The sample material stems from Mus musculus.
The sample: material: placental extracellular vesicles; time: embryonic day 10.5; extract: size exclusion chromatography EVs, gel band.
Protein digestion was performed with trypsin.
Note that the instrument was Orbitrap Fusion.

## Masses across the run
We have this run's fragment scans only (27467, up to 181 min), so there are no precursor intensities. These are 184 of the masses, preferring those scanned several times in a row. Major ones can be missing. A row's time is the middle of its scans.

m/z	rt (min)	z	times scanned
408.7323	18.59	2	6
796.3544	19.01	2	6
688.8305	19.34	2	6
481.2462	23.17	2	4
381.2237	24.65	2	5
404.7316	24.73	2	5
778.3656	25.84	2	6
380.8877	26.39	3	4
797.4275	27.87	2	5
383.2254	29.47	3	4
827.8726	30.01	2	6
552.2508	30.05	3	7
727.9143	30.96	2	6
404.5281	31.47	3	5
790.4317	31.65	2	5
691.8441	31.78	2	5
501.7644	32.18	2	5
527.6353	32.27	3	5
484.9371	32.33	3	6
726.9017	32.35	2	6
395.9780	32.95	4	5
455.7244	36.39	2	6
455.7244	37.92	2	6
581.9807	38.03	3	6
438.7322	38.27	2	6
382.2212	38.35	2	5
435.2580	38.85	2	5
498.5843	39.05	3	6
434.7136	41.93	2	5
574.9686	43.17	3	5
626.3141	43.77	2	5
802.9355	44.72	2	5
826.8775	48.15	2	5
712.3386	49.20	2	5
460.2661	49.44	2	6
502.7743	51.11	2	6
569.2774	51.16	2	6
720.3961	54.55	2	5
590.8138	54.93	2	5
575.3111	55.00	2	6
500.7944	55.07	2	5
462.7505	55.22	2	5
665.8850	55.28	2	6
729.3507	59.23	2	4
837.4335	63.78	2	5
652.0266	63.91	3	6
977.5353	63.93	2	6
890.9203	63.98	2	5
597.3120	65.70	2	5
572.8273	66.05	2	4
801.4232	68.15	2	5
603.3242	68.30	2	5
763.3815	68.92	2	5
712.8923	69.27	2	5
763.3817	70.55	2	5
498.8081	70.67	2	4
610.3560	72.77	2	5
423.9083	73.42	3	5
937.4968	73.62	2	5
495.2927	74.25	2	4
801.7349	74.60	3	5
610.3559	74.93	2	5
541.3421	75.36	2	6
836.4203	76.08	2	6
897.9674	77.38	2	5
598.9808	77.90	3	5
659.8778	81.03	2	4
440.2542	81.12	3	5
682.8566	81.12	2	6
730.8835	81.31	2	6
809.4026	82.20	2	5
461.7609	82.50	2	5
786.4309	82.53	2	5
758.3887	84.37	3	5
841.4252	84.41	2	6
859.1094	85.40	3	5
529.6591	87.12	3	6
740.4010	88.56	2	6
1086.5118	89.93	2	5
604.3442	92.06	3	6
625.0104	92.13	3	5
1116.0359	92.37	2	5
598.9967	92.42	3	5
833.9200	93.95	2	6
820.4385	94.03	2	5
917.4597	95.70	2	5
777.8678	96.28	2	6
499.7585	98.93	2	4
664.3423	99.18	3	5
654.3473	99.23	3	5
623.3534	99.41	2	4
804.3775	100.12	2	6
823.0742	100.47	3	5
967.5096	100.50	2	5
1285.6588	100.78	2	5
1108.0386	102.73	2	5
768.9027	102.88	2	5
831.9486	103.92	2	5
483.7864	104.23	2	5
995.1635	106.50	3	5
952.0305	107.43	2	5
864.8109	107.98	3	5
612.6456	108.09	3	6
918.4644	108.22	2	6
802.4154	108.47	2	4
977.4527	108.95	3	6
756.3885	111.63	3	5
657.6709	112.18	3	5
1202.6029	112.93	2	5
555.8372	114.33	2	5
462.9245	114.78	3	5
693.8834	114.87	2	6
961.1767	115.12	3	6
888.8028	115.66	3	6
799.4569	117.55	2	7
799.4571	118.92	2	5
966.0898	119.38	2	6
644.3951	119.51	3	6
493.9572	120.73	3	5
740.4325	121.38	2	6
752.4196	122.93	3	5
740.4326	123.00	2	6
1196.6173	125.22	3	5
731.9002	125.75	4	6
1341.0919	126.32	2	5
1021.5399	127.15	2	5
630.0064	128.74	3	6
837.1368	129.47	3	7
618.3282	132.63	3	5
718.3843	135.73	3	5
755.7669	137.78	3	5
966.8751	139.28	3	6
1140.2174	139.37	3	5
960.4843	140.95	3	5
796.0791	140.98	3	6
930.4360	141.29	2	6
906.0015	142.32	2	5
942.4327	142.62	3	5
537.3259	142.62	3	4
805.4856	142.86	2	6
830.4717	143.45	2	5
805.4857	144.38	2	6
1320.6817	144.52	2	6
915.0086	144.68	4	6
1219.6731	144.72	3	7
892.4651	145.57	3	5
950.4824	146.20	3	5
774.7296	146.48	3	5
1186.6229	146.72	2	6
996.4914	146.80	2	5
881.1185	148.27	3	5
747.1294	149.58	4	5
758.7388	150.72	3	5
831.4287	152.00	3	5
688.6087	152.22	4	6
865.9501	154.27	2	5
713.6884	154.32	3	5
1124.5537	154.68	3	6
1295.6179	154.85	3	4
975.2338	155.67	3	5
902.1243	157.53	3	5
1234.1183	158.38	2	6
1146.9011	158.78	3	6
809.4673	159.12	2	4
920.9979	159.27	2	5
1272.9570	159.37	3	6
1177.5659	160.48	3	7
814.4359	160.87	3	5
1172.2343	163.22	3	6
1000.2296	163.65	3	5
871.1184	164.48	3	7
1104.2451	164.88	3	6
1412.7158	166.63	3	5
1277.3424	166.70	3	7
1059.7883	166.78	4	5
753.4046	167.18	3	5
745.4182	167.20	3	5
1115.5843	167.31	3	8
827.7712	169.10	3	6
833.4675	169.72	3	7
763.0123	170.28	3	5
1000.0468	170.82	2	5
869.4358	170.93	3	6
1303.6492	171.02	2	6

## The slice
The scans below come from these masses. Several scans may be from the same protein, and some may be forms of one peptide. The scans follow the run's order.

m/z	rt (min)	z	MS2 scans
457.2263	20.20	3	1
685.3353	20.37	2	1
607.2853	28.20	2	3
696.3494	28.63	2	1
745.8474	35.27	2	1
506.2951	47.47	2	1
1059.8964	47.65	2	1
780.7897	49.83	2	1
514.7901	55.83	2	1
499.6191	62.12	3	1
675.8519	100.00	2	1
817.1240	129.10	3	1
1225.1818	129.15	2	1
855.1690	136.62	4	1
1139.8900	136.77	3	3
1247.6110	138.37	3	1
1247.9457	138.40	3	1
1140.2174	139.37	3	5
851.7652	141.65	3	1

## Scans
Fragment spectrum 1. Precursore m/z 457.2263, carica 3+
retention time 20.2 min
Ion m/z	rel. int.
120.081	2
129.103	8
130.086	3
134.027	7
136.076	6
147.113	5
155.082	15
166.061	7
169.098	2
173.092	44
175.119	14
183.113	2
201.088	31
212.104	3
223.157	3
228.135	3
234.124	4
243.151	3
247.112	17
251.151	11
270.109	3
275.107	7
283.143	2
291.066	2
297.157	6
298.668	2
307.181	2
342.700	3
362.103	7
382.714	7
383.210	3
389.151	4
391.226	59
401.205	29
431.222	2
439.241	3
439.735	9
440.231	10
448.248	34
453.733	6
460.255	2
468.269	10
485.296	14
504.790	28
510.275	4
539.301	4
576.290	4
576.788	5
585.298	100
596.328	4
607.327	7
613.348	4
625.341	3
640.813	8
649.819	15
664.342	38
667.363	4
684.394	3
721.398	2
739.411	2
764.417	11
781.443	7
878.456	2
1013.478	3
Assigned peaks: 175.119: y1 | 485.296: y4 | 243.151: y4^2 | 307.181: y5^2 | 684.394: y6 | 342.700: y6^2 | 781.443: y7 | 391.226: y7^2 | 448.248: y8^2 | 504.790: y9^2 | 585.298: y10^2 | 649.819: y11^2 | 201.088: b2 | 362.103: b3 | 468.269: y4-NH3 | 596.328: y5-NH3 | 298.668: y5-NH3^2 | 667.363: y6-NH3 | 764.417: y7-NH3 | 382.714: y7-NH3^2 | 878.456: y8-NH3 | 439.735: y8-NH3^2 | 576.788: y10-NH3^2 | 640.813: y11-H2O^2 | 173.092: a2 | 155.082: int(PG) | 169.098: int(PA) | 212.104: int(NP) | 228.135: int(LN) | 247.112: int(C[+58.0055]L-CO) | 275.107: int(C[+58.0055]L) | 283.143: int(NPA) | 291.066: int(EC[+58.0055]) | 297.157: int(PAQ) | 389.151: int(C[+58.0055]LN) | 439.241: int(QPGR) | 607.327: int(PAQPGR) | 383.210: y7-NH3^2 13C | 440.231: y8-NH3^2 13C
Possible sequences: {"AEC[+58.0055]LNPAQPGRR": 0.90}

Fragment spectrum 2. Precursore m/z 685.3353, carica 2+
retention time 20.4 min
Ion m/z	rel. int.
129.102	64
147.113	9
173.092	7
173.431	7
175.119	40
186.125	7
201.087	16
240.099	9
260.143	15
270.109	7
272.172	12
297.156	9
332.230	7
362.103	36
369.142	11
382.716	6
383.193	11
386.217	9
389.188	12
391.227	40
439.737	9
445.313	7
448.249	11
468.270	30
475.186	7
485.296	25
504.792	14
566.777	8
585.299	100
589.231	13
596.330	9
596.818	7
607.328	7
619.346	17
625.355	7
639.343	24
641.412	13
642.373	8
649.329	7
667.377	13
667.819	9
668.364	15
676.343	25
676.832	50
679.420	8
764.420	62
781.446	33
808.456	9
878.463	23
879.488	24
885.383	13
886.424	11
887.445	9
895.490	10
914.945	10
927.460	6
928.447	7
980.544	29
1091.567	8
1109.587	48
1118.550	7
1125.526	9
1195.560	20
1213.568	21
The same neutral mass as scan 1, at another charge and at about the same time. The peaks in common include scan 1's b3, y1, y4, y7, y7^2, y8^2, y9^2 and y10^2.
Assigned peaks: 175.119: y1 | 485.296: y4 | 781.446: y7 | 391.227: y7^2 | 895.490: y8 | 448.249: y8^2 | 504.792: y9^2 | 585.299: y10^2 | 201.087: b2 | 362.103: b3 | 475.186: b4 | 589.231: b5 | 885.383: b8 | 1195.560: b11 | 468.270: y4-NH3 | 596.330: y5-NH3 | 764.420: y7-NH3 | 382.716: y7-NH3^2 | 878.463: y8-NH3 | 439.737: y8-NH3^2 | 173.092: a2 | 676.832: prec-NH3^2 | 297.156: int(PAQ) | 607.328: int(PAQPGR)
Possible sequences: {"AEC[+58.0055]LNPAQPGRR": 0.90}
Probably mixed in: MKETAEAYLGKK/2 at m/z 684.86, with 147.113: y1 | 260.143: b2 | 332.230: y3 | 389.188: b3 | 445.313: y4 | 679.420: y6 | 808.456: y7 | 879.488: y8 | 980.544: y9 | 1109.587: y10

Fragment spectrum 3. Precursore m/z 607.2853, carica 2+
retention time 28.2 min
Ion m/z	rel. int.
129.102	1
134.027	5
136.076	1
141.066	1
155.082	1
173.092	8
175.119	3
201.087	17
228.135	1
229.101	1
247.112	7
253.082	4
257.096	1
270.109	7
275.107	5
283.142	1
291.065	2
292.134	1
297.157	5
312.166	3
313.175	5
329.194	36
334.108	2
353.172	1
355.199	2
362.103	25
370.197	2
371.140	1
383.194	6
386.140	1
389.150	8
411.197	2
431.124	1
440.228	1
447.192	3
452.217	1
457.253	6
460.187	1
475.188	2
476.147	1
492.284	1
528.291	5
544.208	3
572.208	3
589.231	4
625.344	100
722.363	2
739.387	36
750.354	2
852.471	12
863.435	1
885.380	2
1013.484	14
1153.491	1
Compared with scan 2, this peptide measures about 156.10 Da lighter. Shared peaks include that scan's b2, b3, b4, b5, b8 and y1. Shifted by that mass, divided by the ion's charge: scan 2's y4 to 329.194 (y3 here), y7 to 625.344 (y6 here), y7^2 to 313.175 (y6^2 here), y8 to 739.387 (y7 here), y8^2 to 370.197 (y7^2 here).
Assigned peaks: 175.119: y1 | 329.194: y3 | 457.253: y4 | 528.291: y5 | 625.344: y6 | 313.175: y6^2 | 739.387: y7 | 370.197: y7^2 | 852.471: y8 | 1013.484: y9 | 201.087: b2 | 362.103: b3 | 475.188: b4 | 589.231: b5 | 885.380: b8 | 312.166: y3-NH3 | 440.228: y4-NH3 | 722.363: y7-NH3 | 572.208: b5-NH3 | 173.092: a2 | 334.108: a3 | 447.192: a4 | 155.082: int(PG) | 228.135: int(LN) | 247.112: int(C[+58.0055]L-CO) | 275.107: int(C[+58.0055]L) | 283.142: int(NPA) | 291.065: int(EC[+58.0055]) | 297.157: int(PAQ) | 389.150: int(C[+58.0055]LN) | 411.197: int(NPAQ)
Possible sequences: {"AEC[+58.0055]LNPAQPGR": 0.90}

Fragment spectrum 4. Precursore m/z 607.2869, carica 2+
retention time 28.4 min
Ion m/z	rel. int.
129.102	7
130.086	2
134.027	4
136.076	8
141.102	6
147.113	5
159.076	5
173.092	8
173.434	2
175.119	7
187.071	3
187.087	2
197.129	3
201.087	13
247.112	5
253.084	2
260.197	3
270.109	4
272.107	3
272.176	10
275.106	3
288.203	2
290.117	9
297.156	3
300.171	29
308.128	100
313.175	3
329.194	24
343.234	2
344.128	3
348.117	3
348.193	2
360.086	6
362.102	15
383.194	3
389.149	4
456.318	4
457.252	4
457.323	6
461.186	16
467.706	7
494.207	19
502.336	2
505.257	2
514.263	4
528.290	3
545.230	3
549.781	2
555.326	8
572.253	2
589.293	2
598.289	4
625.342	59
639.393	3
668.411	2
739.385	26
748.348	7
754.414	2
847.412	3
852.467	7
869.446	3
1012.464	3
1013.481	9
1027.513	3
The same precursor as scan 3 and at about the same time. Shared peaks include scan 3's y3, y4, y5, y6, y6^2, y7, y8 and y9.
Assigned peaks: 175.119: y1 | 329.194: y3 | 457.252: y4 | 528.290: y5 | 625.342: y6 | 313.175: y6^2 | 739.385: y7 | 852.467: y8 | 1013.481: y9 | 201.087: b2 | 362.102: b3 | 173.092: a2 | 297.156: int(PAQ) | 389.149: int(C[+58.0055]LN)
Possible sequences: {"AEC[+58.0055]LNPAQPGR": 0.90}

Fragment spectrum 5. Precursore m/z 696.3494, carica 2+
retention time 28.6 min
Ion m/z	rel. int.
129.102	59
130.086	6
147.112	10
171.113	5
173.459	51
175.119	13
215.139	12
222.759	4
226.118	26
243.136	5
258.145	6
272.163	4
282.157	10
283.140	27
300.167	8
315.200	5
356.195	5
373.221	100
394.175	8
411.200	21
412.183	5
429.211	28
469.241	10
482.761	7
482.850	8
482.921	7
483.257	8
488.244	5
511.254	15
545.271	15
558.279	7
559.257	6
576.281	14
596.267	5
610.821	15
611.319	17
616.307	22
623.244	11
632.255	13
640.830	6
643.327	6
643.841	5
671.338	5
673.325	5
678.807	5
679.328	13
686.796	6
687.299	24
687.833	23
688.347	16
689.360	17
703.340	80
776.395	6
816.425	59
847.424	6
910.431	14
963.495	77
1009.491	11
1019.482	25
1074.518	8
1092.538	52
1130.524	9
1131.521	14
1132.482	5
Assigned peaks: 175.119: y1 | 373.221: y3 | 488.244: y4 | 545.271: y5 | 616.307: y6 | 703.340: y7 | 816.425: y8 | 963.495: y9 | 1092.538: y10 | 610.821: y11^2 | 300.167: b3 | 429.211: b4 | 576.281: b5 | 689.360: b6 | 776.395: b7 | 847.424: b8 | 1019.482: b10 | 356.195: y3-NH3 | 1074.518: y10-H2O | 282.157: b3-H2O | 283.140: b3-NH3 | 411.200: b4-H2O | 412.183: b4-NH3 | 559.257: b5-NH3 | 687.833: prec-NH3^2 | 258.145: int(KE) | 272.163: int(LSA) | 611.319: y11^2 13C | 688.347: prec-NH3^2 13C
Possible sequences: {"GNKEFLSAGDPTR": 0.99}

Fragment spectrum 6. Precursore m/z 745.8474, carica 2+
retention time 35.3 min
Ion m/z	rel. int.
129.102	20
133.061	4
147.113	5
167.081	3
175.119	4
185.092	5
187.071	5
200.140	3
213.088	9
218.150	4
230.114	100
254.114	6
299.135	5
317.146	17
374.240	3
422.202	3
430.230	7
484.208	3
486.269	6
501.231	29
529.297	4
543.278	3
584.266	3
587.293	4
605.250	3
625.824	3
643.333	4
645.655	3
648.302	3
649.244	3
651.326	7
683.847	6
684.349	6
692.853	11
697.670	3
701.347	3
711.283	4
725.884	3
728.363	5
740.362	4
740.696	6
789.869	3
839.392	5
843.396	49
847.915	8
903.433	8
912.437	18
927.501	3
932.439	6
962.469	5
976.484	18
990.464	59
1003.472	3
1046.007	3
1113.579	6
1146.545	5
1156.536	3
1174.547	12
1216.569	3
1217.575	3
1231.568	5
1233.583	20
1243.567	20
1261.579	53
Assigned peaks: 133.061: y1 | 230.114: y2 | 317.146: y3 | 501.231: y5 | 648.302: y6 | 486.269: b4 | 728.363: b6 | 843.396: b7 | 422.202: b7^2 | 990.464: b8 | 1174.547: b10 | 1261.579: b11 | 213.088: y2-NH3 | 299.135: y3-H2O | 484.208: y5-NH3 | 1156.536: b10-H2O | 1243.567: b11-H2O | 962.469: a8 | 1146.545: a10 | 1233.583: a11 | 167.081: int(PS-H2O) | 185.092: int(PS)
Possible sequences: {"LRTDNQDFPSSPN": 0.99}
Probably mixed in: DAVKEEDSLHWQRPGDVQK/3 at m/z 746.37, with 147.113: y1 | 187.071: b2 | 374.240: y3 | 543.278: b5 | 643.333: y6 | 927.501: y8 | 1113.579: y9

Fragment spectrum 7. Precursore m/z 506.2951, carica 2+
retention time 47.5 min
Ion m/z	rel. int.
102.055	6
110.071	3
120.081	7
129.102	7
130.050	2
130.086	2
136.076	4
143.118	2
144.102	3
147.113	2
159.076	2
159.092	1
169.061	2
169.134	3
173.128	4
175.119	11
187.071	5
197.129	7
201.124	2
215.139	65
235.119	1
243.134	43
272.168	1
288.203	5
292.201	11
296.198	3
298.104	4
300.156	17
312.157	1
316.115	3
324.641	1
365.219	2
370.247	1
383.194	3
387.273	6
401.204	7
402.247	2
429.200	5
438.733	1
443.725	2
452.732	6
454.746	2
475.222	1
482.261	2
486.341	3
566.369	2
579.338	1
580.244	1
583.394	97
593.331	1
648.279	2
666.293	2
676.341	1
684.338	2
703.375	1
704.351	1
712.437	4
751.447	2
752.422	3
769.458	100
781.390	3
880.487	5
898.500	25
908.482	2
Assigned peaks: 175.119: y1 | 288.203: y2 | 387.273: y3 | 486.341: y4 | 583.394: y5 | 292.201: y5^2 | 712.437: y6 | 769.458: y7 | 898.500: y8 | 243.134: b2 | 300.156: b3 | 429.200: b4 | 370.247: y3-NH3 | 566.369: y5-NH3 | 751.447: y7-H2O | 880.487: y8-H2O | 215.139: a2 | 401.204: a4 | 159.076: int(EG-CO) | 169.061: int(EG-H2O) | 169.134: int(PV-CO) | 187.071: int(EG) | 197.129: int(PV) | 296.198: int(PVV) | 298.104: int(EGE-H2O) | 316.115: int(EGE) | 383.194: int(GEPV) | 102.055: imm E
Possible sequences: {"LEGEPVVLR": 0.99}

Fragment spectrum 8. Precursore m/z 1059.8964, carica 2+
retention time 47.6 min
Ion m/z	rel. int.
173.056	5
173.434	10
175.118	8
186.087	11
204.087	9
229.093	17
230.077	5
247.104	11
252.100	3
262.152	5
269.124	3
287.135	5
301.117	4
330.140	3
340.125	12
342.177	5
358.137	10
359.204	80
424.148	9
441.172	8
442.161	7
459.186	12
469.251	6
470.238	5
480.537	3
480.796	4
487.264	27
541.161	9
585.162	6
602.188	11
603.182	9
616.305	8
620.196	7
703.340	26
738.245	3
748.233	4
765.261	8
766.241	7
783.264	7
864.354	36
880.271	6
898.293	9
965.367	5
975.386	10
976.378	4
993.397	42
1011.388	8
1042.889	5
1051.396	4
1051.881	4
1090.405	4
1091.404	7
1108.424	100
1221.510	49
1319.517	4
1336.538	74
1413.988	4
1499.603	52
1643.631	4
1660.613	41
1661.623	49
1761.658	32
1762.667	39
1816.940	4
Assigned peaks: 175.118: y1 | 262.152: y2 | 359.204: y3 | 487.264: y4 | 616.305: y5 | 703.340: y6 | 864.354: y7 | 993.397: y8 | 1108.424: y9 | 1221.510: y10 | 1336.538: y11 | 1499.603: y12 | 1660.613: y13 | 1761.658: y14 | 173.056: b2 | 230.077: b3 | 358.137: b4 | 459.186: b5 | 620.196: b6 | 783.264: b7 | 898.293: b8 | 342.177: y3-NH3 | 469.251: y4-H2O | 470.238: y4-NH3 | 975.386: y8-H2O | 976.378: y8-NH3 | 1090.405: y9-H2O | 1091.404: y9-NH3 | 1319.517: y11-NH3 | 965.367: y16-NH3^2 | 340.125: b4-H2O | 441.172: b5-H2O | 442.161: b5-NH3 | 602.188: b6-H2O | 765.261: b7-H2O | 766.241: b7-NH3 | 330.140: a4 | 1051.396: prec-NH3^2 | 186.087: int(GQ) | 269.124: int(GQT-H2O) | 287.135: int(GQT) | 301.117: int(DGQ) | 541.161: int(TC[+58.0055]YD) | 603.182: b6-H2O 13C | 1051.881: prec-NH3^2 13C | 1661.623: y13 13C | 1762.667: y14 13C
Possible sequences: {"GDGQTC[+58.0055]YDIDEC[+58.0055]SEQPSR": 0.90}

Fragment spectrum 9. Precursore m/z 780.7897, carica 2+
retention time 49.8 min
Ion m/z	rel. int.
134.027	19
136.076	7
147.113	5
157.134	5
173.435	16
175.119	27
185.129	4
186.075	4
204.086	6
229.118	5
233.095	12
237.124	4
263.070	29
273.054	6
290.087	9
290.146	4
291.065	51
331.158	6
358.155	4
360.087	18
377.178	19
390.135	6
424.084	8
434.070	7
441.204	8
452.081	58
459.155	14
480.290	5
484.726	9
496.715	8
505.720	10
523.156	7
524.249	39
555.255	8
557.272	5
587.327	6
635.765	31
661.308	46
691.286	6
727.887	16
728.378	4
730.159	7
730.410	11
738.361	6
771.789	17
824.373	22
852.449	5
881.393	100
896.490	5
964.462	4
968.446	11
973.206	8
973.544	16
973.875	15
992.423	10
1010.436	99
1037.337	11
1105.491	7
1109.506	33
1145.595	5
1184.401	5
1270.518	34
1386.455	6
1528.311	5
Assigned peaks: 175.119: y1 | 290.146: y2 | 377.178: y3 | 524.249: y4 | 661.308: y5 | 824.373: y6 | 881.393: y7 | 441.204: y7^2 | 1010.436: y8 | 505.720: y8^2 | 1109.506: y9 | 555.255: y9^2 | 1270.518: y10 | 635.765: y10^2 | 291.065: b2 | 452.081: b3 | 1037.337: b8 | 1184.401: b9 | 1386.455: b11 | 992.423: y8-H2O | 496.715: y8-H2O^2 | 691.286: y11-H2O^2 | 273.054: b2-H2O | 434.070: b3-H2O | 134.027: a1 | 263.070: a2 | 424.084: a3 | 771.789: prec-H2O^2 | 229.118: int(VE) | 358.155: int(GYH) | 390.135: int(EC[+58.0055]V) | 136.076: imm Y
Possible sequences: {"C[+58.0055]EC[+58.0055]VEGYHFSDR": 0.90}

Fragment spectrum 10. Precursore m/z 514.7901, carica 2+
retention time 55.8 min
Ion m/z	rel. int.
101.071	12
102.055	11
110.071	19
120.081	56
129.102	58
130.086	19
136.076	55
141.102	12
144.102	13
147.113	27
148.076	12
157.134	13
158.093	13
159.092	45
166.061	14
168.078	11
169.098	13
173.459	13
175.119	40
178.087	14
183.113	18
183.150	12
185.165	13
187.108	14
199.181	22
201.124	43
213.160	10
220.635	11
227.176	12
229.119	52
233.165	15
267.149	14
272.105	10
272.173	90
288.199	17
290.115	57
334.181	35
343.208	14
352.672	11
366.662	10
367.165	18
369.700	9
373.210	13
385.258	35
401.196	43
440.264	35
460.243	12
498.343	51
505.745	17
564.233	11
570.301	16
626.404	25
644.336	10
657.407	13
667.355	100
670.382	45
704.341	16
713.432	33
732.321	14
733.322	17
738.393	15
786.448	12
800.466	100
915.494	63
Assigned peaks: 175.119: y1 | 272.173: y2 | 385.258: y3 | 498.343: y4 | 626.404: y5 | 713.432: y6 | 800.466: y7 | 915.494: y8 | 229.119: b2 | 644.336: b6 | 158.093: y1-NH3 | 201.124: a2 | 101.071: imm Q
Possible sequences: {"LDSSQLIPR": 0.99}

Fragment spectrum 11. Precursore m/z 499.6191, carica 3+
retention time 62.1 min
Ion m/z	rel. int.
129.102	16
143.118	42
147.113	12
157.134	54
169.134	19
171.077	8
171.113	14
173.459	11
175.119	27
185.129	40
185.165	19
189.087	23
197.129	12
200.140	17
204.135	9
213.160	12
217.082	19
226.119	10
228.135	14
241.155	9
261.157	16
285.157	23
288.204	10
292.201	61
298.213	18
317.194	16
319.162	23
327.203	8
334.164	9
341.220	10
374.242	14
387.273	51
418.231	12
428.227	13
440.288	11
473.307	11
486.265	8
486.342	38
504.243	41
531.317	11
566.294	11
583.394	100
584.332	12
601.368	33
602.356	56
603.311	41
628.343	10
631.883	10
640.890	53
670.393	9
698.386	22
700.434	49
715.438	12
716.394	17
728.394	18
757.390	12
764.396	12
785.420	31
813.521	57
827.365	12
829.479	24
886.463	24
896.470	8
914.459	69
Compared with scan 7, this peptide measures about 485.26 Da heavier. The peaks in common include that scan's y1, y2, y3, y4, y5 and y5^2. Shifted by that mass: scan 7's b2 to 728.394 (b6 here), b3 to 785.420 (b7 here), b4 to 914.459 (b8 here).
Assigned peaks: 175.119: y1 | 288.204: y2 | 387.273: y3 | 486.342: y4 | 583.394: y5 | 292.201: y5^2 | 640.890: y11^2 | 217.082: b2 | 486.265: b4 | 728.394: b6 | 785.420: b7 | 914.459: b8 | 631.883: y11-H2O^2 | 189.087: a2 | 886.463: a8
Possible sequences: {"SELRLEGEPVVLR": 0.99}

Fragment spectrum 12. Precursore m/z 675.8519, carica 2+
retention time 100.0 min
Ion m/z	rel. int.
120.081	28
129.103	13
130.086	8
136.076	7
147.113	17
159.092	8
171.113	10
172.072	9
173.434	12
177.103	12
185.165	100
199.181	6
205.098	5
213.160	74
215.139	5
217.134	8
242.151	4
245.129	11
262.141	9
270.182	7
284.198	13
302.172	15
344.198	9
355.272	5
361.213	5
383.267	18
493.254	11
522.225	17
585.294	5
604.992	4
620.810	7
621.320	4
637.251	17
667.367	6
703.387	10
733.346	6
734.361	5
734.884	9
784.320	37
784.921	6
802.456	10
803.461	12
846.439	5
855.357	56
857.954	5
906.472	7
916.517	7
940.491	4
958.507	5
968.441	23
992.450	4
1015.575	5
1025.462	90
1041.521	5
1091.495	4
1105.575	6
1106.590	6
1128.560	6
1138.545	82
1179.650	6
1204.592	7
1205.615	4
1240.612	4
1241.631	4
Assigned peaks: 147.113: y1 | 262.141: y2 | 361.213: y3 | 522.225: y4 | 637.251: y5 | 784.320: y6 | 855.357: y7 | 968.441: y8 | 1025.462: y9 | 1138.545: y10 | 213.160: b2 | 383.267: b4 | 1204.592: b11 | 129.103: y1-H2O | 130.086: y1-NH3 | 185.165: a2 | 355.272: a4 | 171.113: int(IG) | 242.151: int(GLA) | 284.198: int(IIG) | 120.081: imm F | 1205.615: b11 13C
Possible sequences: {"VIIGLAFDC[+58.0055]VDK": 0.90}

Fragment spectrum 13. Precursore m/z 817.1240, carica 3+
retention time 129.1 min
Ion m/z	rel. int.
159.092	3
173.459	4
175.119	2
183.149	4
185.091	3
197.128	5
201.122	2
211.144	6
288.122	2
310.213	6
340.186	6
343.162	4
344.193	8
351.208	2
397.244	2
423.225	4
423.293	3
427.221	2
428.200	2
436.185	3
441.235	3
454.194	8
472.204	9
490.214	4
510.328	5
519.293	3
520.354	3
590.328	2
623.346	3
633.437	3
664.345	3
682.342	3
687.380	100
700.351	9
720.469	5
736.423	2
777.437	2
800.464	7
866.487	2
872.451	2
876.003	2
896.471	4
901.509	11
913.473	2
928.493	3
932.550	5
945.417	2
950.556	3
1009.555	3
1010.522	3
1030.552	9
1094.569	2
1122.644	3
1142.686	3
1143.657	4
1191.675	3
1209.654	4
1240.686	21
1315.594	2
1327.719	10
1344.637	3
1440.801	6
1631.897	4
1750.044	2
Assigned peaks: 175.119: y1 | 519.293: y5 | 590.328: y6 | 687.380: y7 | 344.193: y7^2 | 800.464: y8 | 901.509: y9 | 1030.552: y10 | 1240.686: y12 | 1327.719: y13 | 1440.801: y14 | 490.214: b5 | 700.351: b7 | 896.471: b9 | 1009.555: b10 | 1122.644: b11 | 343.162: b4-H2O | 472.204: b5-H2O | 682.342: b7-H2O | 1631.897: b16-H2O | 183.149: int(PI-CO) | 185.091: int(SP) | 197.128: int(PV) | 201.122: int(IS) | 211.144: int(PI) | 310.213: int(IPV) | 340.186: int(EPI) | 423.293: int(IPVI) | 427.221: int(SPLE) | 441.235: int(TEPI) | 510.328: int(PVIIS) | 520.354: int(PIPVI) | 633.437: int(PIPVII)
Possible sequences: {"GTTTEPIPVIISPLETIPASLGSR": 0.99}

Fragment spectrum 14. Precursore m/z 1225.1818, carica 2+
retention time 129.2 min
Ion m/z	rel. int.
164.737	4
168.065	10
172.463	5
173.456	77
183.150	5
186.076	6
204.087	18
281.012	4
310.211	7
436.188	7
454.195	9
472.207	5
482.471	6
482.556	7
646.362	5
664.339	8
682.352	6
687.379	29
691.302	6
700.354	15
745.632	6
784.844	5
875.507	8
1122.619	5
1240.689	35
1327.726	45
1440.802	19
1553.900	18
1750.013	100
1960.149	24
Same neutral mass as scan 13, at another charge and at about the same time. The peaks in common include that scan's b7, y7, y12, y13 and y14.
Assigned peaks: 687.379: y7 | 1240.689: y12 | 1327.726: y13 | 1440.802: y14 | 1553.900: y15 | 1750.013: y17 | 875.507: y17^2 | 1960.149: y19 | 700.354: b7 | 472.207: b5-H2O | 682.352: b7-H2O | 310.211: int(IPV)
Possible sequences: {"GTTTEPIPVIISPLETIPASLGSR": 0.90}

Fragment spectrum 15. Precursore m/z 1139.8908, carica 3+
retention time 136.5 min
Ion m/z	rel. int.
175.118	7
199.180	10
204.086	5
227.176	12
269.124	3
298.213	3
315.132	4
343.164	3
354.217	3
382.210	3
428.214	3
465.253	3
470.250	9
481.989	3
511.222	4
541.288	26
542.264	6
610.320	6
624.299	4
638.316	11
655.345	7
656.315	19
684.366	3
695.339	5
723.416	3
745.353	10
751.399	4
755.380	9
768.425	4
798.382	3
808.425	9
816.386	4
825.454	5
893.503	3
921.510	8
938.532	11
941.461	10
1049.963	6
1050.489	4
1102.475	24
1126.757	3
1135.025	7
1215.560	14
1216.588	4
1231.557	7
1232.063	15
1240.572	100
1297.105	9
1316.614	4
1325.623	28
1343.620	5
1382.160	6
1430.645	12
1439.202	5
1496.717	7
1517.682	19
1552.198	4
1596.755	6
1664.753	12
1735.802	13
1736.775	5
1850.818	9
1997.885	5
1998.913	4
Assigned peaks: 175.118: y1 | 470.250: y4 | 656.315: y6 | 755.380: y7 | 941.461: y8 | 1102.475: y9 | 1215.560: y10 | 1343.620: y11 | 1430.645: y12 | 1517.682: y13 | 1664.753: y14 | 1735.802: y15 | 1850.818: y16 | 1997.885: y17 | 1049.963: y18^2 | 1135.025: y20^2 | 1240.572: y22^2 | 1297.105: y23^2 | 1325.623: y24^2 | 1382.160: y25^2 | 1439.202: y26^2 | 1496.717: y27^2 | 227.176: b2 | 298.213: b3 | 655.345: b6 | 768.425: b7 | 825.454: b8 | 938.532: b9 | 1231.557: y22-H2O^2 | 1232.063: y22-NH3^2 | 1316.614: y24-H2O^2 | 638.316: b6-NH3 | 751.399: b7-NH3 | 808.425: b8-NH3 | 921.510: b9-NH3 | 199.180: a2 | 269.124: int(PNG) | 315.132: int(AQD) | 343.164: int(DNL) | 382.210: int(GLPN) | 428.214: int(LAQD) | 1998.913: y17 13C
Possible sequences: {"ILAQDNLGLPNGLTFDAFSSQLC[+58.0055]WVDAGTHR": 0.90}

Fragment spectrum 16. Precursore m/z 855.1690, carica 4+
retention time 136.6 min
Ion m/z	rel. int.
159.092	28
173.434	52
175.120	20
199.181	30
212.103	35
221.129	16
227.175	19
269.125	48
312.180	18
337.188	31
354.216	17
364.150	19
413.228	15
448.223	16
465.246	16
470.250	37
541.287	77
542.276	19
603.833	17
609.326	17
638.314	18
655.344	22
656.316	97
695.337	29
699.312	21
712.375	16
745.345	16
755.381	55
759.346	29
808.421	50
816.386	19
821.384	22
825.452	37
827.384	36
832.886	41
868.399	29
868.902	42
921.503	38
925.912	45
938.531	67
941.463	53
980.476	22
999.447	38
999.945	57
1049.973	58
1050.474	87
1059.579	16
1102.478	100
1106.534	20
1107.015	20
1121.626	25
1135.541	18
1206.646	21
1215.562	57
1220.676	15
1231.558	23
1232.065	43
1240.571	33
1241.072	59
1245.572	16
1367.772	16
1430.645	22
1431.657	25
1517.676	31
The same neutral mass as scan 15, at another charge and at about the same time. Shared peaks include scan 15's y7, y8, y9, y10, y12, y13, y18^2 and y22^2.
Assigned peaks: 175.120: y1 | 312.180: y2 | 413.228: y3 | 470.250: y4 | 656.316: y6 | 755.381: y7 | 941.463: y8 | 1102.478: y9 | 1215.562: y10 | 1430.645: y12 | 1517.676: y13 | 759.346: y13^2 | 832.886: y14^2 | 868.399: y15^2 | 925.912: y16^2 | 999.447: y17^2 | 1049.973: y18^2 | 1240.571: y22^2 | 827.384: y22^3 | 227.175: b2 | 655.344: b6 | 825.452: b8 | 938.531: b9 | 1206.646: b12 | 1231.558: y22-H2O^2 | 1232.065: y22-NH3^2 | 638.314: b6-NH3 | 808.421: b8-NH3 | 921.503: b9-NH3 | 199.181: a2 | 212.103: int(PN) | 269.125: int(PNG) | 364.150: int(TFD) | 159.092: imm W | 868.902: y15^2 13C | 999.945: y17^2 13C | 1050.474: y18^2 13C | 1241.072: y22^2 13C | 1431.657: y12 13C
Possible sequences: {"ILAQDNLGLPNGLTFDAFSSQLC[+58.0055]WVDAGTHR": 0.90}

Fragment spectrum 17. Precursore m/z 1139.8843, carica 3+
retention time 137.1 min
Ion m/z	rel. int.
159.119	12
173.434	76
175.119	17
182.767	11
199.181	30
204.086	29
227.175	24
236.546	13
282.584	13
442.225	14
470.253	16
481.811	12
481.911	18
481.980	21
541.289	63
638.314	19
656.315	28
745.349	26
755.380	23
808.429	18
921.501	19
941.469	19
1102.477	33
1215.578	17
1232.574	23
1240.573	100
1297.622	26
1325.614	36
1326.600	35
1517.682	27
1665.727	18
The same neutral mass as scan 16, in a different charge state. The peaks in common include that scan's y4, y6, y7, y8, y9, y10, y13 and y22^2.
Assigned peaks: 175.119: y1 | 470.253: y4 | 656.315: y6 | 755.380: y7 | 941.469: y8 | 1102.477: y9 | 1215.578: y10 | 1517.682: y13 | 1240.573: y22^2 | 1325.614: y24^2 | 227.175: b2 | 541.289: b5 | 1326.600: y11-NH3 | 638.314: b6-NH3 | 808.429: b8-NH3 | 921.501: b9-NH3 | 199.181: a2
Possible sequences: {"ILAQDNLGLPNGLTFDAFSSQLC[+58.0055]WVDAGTHR": 0.90}

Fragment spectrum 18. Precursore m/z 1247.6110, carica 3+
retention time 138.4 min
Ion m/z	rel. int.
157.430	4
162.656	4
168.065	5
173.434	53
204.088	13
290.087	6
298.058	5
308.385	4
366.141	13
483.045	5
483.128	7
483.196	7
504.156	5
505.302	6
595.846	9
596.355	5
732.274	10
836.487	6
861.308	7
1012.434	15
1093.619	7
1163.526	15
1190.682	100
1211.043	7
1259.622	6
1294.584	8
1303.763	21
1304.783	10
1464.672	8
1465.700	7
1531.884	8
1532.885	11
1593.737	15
Assigned peaks: 505.302: y5 | 836.487: y8 | 1093.619: y11 | 1190.682: y12 | 595.846: y12^2 | 1303.763: y13 | 1531.884: y15 | 1294.584: b11 | 1464.672: b13 | 1593.737: b14 | 1211.043: b22-NH3^2 | 596.355: y12^2 13C | 1304.783: y13 13C | 1465.700: b13 13C | 1532.885: y15 13C
Possible sequences: {"ATEPQNC[+58.0055]HLIEGLEN[+0.9840]GSEDIDILPSGLAFISTGLK": 0.90}

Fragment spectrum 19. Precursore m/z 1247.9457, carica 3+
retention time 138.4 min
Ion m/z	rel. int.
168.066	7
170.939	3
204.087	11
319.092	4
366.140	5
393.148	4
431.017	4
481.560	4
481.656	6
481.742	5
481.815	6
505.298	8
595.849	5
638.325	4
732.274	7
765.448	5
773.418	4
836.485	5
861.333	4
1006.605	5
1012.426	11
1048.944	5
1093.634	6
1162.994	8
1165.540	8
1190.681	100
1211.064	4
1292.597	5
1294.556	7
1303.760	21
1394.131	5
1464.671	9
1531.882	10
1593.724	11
Assigned peaks: 505.298: y5 | 765.448: y7 | 836.485: y8 | 1006.605: y10 | 1093.634: y11 | 1190.681: y12 | 595.849: y12^2 | 1303.760: y13 | 1531.882: y15 | 1165.540: b10 | 1294.556: b11 | 1464.671: b13 | 1593.724: b14 | 1048.944: b19^2 | 1162.994: b21^2 | 1211.064: b22-NH3^2
Possible sequences: {"ATEPQNC[+58.0055]HLIEGLEN[+0.9840]GSEDIDILPSGLAFISTGLK via the M+1 peak": 0.90}

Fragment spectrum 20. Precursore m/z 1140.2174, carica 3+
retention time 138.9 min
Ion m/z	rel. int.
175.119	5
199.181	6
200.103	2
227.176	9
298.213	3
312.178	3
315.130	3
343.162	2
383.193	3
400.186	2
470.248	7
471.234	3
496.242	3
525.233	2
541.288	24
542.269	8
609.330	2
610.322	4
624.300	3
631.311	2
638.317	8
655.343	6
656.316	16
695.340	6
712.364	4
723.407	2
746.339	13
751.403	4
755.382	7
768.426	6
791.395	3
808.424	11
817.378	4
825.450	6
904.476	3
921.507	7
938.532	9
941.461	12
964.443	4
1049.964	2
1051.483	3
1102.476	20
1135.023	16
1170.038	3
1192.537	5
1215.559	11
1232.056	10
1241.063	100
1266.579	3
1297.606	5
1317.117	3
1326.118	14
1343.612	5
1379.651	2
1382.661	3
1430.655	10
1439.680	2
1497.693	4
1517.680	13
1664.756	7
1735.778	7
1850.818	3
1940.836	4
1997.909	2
Against scan 15, this peptide measures about 0.98 Da heavier. The peaks in common include scan 15's y11, y12, y13, y14, y15, y16, y18^2 and y20^2. Shifted by that mass, divided by the ion's charge: that scan's y22^2 to 1241.063, y23^2 to 1297.606, y24^2 to 1326.118, y25^2 to 1382.661, y26^2 to 1439.680.
Assigned peaks: 175.119: y1 | 312.178: y2 | 470.248: y4 | 656.316: y6 | 755.382: y7 | 941.461: y8 | 471.234: y8^2 | 1102.476: y9 | 1215.559: y10 | 1343.612: y11 | 1430.655: y12 | 1517.680: y13 | 1664.756: y14 | 1735.778: y15 | 1850.818: y16 | 1049.964: y18^2 | 1135.023: y20^2 | 1192.537: y21^2 | 1241.063: y22^2 | 1297.606: y23^2 | 1326.118: y24^2 | 1382.661: y25^2 | 1439.680: y26^2 | 227.176: b2 | 298.213: b3 | 655.343: b6 | 768.426: b7 | 825.450: b8 | 938.532: b9 | 1232.056: y22-H2O^2 | 1317.117: y24-H2O^2 | 638.317: b6-NH3 | 751.403: b7-NH3 | 808.424: b8-NH3 | 921.507: b9-NH3 | 199.181: a2 | 200.103: int(AQ) | 315.130: int(AQD) | 343.162: int(DNL) | 383.193: int(GLPN[+0.9840]) | 400.186: int(DNLG) | 631.311: int(PN[+0.9840]GLTF)
Possible sequences: {"ILAQDNLGLPN[+0.9840]GLTFDAFSSQLC[+58.0055]WVDAGTHR": 0.90}

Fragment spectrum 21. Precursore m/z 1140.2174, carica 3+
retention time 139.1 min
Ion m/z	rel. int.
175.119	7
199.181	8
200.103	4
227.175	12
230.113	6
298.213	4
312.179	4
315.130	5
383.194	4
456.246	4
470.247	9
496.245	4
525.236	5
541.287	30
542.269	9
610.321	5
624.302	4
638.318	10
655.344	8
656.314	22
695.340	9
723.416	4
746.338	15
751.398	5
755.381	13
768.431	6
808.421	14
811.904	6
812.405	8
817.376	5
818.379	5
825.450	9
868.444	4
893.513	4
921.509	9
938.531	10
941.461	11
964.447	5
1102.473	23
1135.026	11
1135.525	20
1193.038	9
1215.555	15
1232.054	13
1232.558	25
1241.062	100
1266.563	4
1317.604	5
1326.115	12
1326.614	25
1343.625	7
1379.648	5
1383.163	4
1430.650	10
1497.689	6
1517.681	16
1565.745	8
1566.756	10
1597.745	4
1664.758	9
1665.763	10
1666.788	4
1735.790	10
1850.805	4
Same precursor as scan 20 and at about the same time. Shared peaks include scan 20's y12, y13, y14, y15, y16, y20^2, y22^2 and y24^2.
Assigned peaks: 175.119: y1 | 312.179: y2 | 470.247: y4 | 656.314: y6 | 755.381: y7 | 941.461: y8 | 1102.473: y9 | 1215.555: y10 | 1343.625: y11 | 1430.650: y12 | 1517.681: y13 | 1664.758: y14 | 1735.790: y15 | 1850.805: y16 | 1135.026: y20^2 | 1241.062: y22^2 | 1326.115: y24^2 | 227.175: b2 | 298.213: b3 | 655.344: b6 | 768.431: b7 | 825.450: b8 | 938.531: b9 | 1232.054: y22-H2O^2 | 1232.558: y22-NH3^2 | 1317.604: y24-NH3^2 | 638.318: b6-NH3 | 751.398: b7-NH3 | 808.421: b8-NH3 | 921.509: b9-NH3 | 199.181: a2 | 200.103: int(AQ) | 230.113: int(AGT) | 315.130: int(AQD) | 383.194: int(GLPN[+0.9840]) | 1135.525: y20^2 13C | 1326.614: y24^2 13C | 1665.763: y14 13C | 1666.788: y14 13C2
Possible sequences: {"ILAQDNLGLPN[+0.9840]GLTFDAFSSQLC[+58.0055]WVDAGTHR": 0.90}

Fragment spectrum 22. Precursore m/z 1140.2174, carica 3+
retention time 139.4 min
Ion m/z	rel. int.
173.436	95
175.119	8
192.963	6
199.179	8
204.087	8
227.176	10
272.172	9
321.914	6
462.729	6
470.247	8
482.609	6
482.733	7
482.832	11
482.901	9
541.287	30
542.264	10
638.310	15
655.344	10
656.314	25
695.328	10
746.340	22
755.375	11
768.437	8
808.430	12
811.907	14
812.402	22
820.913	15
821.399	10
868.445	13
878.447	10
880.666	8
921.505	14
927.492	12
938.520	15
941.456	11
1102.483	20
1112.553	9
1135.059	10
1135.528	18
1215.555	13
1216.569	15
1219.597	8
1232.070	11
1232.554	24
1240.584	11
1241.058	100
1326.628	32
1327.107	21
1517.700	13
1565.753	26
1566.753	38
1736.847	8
Assigned peaks: 175.119: y1 | 470.247: y4 | 656.314: y6 | 755.375: y7 | 941.456: y8 | 1102.483: y9 | 1215.555: y10 | 1517.700: y13 | 1241.058: y22^2 | 227.176: b2 | 541.287: b5 | 655.344: b6 | 768.437: b7 | 938.520: b9 | 462.729: y8-NH3^2 | 1232.070: y22-H2O^2 | 1232.554: y22-NH3^2 | 638.310: b6-NH3 | 808.430: b8-NH3 | 921.505: b9-NH3 | 1736.847: b17-H2O | 199.179: a2 | 1216.569: y10 13C
Possible sequences: {"ILAQDNLGLPN[+0.9840]GLTFDAFSSQLC[+58.0055]WVDAGTHR": 0.40}

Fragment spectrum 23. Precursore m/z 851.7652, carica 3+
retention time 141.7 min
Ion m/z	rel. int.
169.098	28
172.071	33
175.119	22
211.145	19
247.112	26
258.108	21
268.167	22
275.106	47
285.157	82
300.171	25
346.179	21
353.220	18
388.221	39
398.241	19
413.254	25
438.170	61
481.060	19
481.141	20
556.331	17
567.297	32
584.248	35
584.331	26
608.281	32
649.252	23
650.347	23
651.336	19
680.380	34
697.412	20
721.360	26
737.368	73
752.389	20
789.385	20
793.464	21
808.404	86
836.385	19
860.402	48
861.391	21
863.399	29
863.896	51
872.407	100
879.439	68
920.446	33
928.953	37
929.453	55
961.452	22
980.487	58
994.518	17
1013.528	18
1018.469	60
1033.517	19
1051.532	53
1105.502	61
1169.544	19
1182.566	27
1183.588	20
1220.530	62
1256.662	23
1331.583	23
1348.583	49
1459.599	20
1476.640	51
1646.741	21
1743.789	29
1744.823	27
Assigned peaks: 175.119: y1 | 584.248: y4 | 860.402: y6 | 961.452: y7 | 1018.469: y8 | 1105.502: y9 | 1220.530: y10 | 1348.583: y11 | 1476.640: y12 | 1646.741: y14 | 1743.789: y15 | 872.407: y15^2 | 928.953: y16^2 | 172.071: b2 | 285.157: b3 | 398.241: b4 | 584.331: b5 | 697.412: b6 | 1331.583: y11-NH3 | 1459.599: y12-NH3 | 863.399: y15-H2O^2 | 863.896: y15-NH3^2 | 920.446: y16-NH3^2 | 567.297: b5-NH3 | 680.380: b6-NH3 | 793.464: b7-NH3 | 556.331: a5 | 169.098: int(PA) | 211.145: int(LP) | 247.112: int(IC[+58.0055]-CO) | 268.167: int(PAV) | 275.106: int(IC[+58.0055]) | 300.171: int(LW) | 413.254: int(ILW) | 438.170: int(YIC[+58.0055]) | 929.453: y16^2 13C
Possible sequences: {"GNILWILPAVQQDSGTYIC[+58.0055]TFR": 0.90}

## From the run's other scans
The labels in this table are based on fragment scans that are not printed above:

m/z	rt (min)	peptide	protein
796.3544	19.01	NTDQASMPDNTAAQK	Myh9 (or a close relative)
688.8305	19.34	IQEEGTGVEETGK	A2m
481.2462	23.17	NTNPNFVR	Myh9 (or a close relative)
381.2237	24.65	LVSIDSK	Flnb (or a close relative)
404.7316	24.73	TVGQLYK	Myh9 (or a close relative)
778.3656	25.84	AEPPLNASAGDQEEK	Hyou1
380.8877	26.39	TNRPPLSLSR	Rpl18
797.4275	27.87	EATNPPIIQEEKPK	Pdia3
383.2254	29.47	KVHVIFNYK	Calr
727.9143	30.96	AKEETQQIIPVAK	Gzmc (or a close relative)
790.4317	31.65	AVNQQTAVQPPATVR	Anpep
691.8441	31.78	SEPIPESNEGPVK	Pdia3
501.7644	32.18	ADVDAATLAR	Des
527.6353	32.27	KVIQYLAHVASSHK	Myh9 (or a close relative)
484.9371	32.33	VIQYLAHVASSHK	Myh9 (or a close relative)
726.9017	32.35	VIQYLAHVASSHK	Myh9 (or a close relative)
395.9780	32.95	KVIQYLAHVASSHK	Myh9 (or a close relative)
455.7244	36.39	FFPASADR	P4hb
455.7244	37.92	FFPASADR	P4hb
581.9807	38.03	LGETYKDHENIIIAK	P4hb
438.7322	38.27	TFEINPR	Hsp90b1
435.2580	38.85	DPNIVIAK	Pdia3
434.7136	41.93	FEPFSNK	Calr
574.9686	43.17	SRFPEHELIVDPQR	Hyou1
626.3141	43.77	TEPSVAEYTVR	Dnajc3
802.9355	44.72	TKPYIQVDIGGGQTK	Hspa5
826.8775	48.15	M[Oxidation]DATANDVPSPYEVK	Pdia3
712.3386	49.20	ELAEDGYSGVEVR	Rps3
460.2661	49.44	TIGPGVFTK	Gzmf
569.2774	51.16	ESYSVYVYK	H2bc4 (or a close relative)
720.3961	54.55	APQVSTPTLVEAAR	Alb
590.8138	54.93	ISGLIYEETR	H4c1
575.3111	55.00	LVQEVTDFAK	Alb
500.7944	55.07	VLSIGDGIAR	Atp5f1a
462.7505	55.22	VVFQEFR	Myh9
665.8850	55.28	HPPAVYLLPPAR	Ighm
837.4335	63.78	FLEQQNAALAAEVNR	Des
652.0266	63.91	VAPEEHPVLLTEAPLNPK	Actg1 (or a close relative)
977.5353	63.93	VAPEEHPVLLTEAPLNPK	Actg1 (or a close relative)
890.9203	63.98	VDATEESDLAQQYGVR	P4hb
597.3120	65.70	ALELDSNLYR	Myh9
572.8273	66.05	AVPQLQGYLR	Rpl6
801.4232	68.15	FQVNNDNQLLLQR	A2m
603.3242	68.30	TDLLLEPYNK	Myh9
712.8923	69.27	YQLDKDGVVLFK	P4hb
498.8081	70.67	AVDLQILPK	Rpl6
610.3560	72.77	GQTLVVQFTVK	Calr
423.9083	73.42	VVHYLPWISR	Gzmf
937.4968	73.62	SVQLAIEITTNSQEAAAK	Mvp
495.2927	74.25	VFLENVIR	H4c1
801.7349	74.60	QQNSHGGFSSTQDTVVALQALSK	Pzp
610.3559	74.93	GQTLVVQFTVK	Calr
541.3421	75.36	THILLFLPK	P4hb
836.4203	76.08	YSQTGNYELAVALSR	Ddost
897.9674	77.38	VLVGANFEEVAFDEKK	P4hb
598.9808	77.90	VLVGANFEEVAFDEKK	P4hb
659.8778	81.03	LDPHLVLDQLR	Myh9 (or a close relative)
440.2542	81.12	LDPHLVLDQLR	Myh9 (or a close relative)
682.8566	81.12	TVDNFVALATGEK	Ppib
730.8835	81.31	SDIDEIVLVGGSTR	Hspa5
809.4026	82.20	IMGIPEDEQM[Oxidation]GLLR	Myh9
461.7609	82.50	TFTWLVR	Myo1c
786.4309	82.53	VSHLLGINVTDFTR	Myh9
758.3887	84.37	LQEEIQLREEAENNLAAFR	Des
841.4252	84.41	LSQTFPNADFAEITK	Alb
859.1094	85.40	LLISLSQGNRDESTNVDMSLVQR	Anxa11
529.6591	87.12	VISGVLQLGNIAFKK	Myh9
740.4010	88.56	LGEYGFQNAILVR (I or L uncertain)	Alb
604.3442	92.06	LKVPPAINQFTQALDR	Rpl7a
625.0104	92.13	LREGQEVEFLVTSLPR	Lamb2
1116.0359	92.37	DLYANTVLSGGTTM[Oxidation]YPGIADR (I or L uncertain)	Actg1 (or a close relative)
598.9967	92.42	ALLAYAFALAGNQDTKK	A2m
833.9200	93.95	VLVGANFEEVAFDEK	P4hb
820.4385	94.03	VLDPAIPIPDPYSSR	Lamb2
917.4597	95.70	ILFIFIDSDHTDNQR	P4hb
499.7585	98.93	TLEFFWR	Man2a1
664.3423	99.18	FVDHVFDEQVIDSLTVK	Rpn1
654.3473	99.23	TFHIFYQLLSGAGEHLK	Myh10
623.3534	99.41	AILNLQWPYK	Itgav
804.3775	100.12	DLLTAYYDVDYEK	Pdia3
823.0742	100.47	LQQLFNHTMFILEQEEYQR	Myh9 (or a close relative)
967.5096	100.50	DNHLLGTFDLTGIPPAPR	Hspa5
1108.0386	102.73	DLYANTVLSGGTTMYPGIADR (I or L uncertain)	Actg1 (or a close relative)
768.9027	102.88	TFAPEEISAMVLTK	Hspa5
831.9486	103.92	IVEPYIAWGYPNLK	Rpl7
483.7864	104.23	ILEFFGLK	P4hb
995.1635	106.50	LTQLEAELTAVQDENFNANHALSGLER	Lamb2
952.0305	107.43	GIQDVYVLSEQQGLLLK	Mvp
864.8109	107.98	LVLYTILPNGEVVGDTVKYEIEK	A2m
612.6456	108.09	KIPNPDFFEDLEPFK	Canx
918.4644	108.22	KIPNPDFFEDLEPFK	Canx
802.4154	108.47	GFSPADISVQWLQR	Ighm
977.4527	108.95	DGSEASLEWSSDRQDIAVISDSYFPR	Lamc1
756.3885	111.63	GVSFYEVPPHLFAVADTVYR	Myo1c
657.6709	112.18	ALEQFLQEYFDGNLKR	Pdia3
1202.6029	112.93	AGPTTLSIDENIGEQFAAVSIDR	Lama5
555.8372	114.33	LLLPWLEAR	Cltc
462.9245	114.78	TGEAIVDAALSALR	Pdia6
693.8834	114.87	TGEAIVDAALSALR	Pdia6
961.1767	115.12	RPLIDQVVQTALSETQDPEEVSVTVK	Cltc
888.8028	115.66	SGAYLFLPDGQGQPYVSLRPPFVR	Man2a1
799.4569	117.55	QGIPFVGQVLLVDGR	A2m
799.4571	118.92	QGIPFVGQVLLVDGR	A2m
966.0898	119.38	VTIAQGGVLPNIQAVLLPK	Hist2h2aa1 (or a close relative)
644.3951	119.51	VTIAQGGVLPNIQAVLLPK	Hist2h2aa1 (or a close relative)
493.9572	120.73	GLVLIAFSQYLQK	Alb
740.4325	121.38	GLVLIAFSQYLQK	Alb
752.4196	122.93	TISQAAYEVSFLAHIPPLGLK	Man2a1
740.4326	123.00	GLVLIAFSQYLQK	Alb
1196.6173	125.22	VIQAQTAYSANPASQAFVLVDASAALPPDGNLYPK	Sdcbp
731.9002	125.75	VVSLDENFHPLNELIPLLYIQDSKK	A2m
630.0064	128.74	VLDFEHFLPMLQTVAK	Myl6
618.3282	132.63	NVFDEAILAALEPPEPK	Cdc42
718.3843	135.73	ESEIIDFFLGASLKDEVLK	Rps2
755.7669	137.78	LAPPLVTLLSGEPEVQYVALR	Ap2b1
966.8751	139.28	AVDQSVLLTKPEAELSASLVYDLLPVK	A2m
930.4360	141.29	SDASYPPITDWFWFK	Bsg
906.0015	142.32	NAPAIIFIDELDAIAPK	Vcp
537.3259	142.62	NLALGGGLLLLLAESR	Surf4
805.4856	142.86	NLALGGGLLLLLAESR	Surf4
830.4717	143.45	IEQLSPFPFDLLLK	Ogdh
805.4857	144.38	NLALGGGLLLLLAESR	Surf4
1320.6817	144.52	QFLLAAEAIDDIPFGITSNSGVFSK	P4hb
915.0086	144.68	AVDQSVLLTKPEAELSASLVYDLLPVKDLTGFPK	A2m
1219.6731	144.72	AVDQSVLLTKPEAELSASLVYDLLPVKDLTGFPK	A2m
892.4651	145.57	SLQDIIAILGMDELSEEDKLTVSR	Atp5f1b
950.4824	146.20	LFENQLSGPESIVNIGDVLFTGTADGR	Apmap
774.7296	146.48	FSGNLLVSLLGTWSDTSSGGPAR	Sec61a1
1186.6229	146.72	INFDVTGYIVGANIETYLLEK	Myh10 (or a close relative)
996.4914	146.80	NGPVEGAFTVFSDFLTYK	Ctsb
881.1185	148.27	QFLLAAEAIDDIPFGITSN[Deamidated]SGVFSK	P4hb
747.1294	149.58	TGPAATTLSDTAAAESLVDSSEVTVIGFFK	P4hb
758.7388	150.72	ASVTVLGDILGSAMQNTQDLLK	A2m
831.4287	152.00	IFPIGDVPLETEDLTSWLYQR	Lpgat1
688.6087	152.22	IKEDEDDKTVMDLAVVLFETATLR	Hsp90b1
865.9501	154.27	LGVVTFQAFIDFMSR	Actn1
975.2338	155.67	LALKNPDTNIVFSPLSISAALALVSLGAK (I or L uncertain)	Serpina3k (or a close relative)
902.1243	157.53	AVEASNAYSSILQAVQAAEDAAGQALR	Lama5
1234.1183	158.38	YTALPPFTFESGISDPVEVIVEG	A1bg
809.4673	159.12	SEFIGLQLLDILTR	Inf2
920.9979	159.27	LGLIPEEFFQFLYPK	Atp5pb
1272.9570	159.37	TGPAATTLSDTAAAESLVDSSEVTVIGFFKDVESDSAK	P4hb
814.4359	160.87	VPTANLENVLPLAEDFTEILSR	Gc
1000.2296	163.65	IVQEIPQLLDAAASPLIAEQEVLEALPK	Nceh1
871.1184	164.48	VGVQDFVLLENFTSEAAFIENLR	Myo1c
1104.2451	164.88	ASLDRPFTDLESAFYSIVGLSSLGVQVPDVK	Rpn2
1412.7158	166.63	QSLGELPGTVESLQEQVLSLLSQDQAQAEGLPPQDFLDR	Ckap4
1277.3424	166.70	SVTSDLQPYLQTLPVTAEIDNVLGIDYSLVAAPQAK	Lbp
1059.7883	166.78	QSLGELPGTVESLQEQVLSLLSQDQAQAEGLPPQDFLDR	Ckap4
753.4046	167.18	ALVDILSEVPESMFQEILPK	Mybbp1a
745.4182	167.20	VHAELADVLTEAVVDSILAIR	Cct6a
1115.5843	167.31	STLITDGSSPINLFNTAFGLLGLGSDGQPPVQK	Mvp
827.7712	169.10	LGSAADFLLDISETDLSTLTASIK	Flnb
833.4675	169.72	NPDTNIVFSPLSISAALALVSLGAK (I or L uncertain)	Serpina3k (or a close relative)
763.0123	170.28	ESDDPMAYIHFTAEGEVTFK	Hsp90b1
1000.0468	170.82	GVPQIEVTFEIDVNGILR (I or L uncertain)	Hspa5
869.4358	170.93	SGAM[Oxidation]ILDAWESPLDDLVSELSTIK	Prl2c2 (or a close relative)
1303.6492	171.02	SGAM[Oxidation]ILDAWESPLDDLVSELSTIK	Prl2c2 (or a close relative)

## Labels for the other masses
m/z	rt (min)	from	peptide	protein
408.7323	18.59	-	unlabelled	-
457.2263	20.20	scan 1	AEC[+58.0055]LNPAQPGRR	Nid1
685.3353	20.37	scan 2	AEC[+58.0055]LNPAQPGRR	Nid1
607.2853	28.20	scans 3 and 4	AEC[+58.0055]LNPAQPGR	Nid1
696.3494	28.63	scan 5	GNKEFLSAGDPTR	Il1r2
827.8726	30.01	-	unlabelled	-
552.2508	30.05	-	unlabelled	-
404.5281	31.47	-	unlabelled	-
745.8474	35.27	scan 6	LRTDNQDFPSSPN	Il1r2
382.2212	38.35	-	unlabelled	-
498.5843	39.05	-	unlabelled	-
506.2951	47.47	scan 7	LEGEPVVLR	Il1r2
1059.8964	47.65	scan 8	GDGQTC[+58.0055]YDIDEC[+58.0055]SEQPSR	Nid1
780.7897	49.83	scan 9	C[+58.0055]EC[+58.0055]VEGYHFSDR	Nid1
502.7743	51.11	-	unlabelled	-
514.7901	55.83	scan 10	LDSSQLIPR	Il1r2
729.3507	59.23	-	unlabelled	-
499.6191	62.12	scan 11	SELRLEGEPVVLR	Il1r2
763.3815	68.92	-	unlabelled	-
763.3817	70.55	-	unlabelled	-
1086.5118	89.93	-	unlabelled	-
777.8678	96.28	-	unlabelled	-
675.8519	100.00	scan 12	VIIGLAFDC[+58.0055]VDK	Nid1
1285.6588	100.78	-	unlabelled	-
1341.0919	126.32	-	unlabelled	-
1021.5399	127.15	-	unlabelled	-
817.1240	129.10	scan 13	GTTTEPIPVIISPLETIPASLGSR	Il1r2
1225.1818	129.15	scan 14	GTTTEPIPVIISPLETIPASLGSR	Il1r2
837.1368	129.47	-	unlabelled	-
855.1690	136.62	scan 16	ILAQDNLGLPNGLTFDAFSSQLC[+58.0055]WVDAGTHR	Nid1
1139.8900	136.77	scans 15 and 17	ILAQDNLGLPNGLTFDAFSSQLC[+58.0055]WVDAGTHR	Nid1
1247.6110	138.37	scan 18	ATEPQNC[+58.0055]HLIEGLEN[+0.9840]GSEDIDILPSGLAFISTGLK	Pon3
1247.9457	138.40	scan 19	ATEPQNC[+58.0055]HLIEGLEN[+0.9840]GSEDIDILPSGLAFISTGLK via the M+1 peak	Pon3
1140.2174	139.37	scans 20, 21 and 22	ILAQDNLGLPN[+0.9840]GLTFDAFSSQLC[+58.0055]WVDAGTHR	Nid1
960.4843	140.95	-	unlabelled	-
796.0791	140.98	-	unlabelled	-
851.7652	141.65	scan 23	GNILWILPAVQQDSGTYIC[+58.0055]TFR	Il1r2
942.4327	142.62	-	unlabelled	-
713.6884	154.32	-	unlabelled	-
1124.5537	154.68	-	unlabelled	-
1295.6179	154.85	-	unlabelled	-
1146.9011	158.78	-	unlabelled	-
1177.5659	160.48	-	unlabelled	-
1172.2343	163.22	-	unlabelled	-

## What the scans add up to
- Scans 1, 2, 3, 4, 8, 9, 12, 15, 16, 17, 20 and 21: 6 peptides of Nidogen-1 (Nid1, P10493). These scans cover residues 701-718, 734-745, 977-988 and 1100-1142 of its 1245 residues. Scan 22 may belong here too.
- Scans 5, 6, 7, 10, 11, 13, 14 and 23: 7 peptides of Interleukin-1 receptor type 2 (Il1r2, P27931). These scans cover residues 51-63, 85-93, 102-123, 191-203, 242-265 and 398-410 of its 410 residues.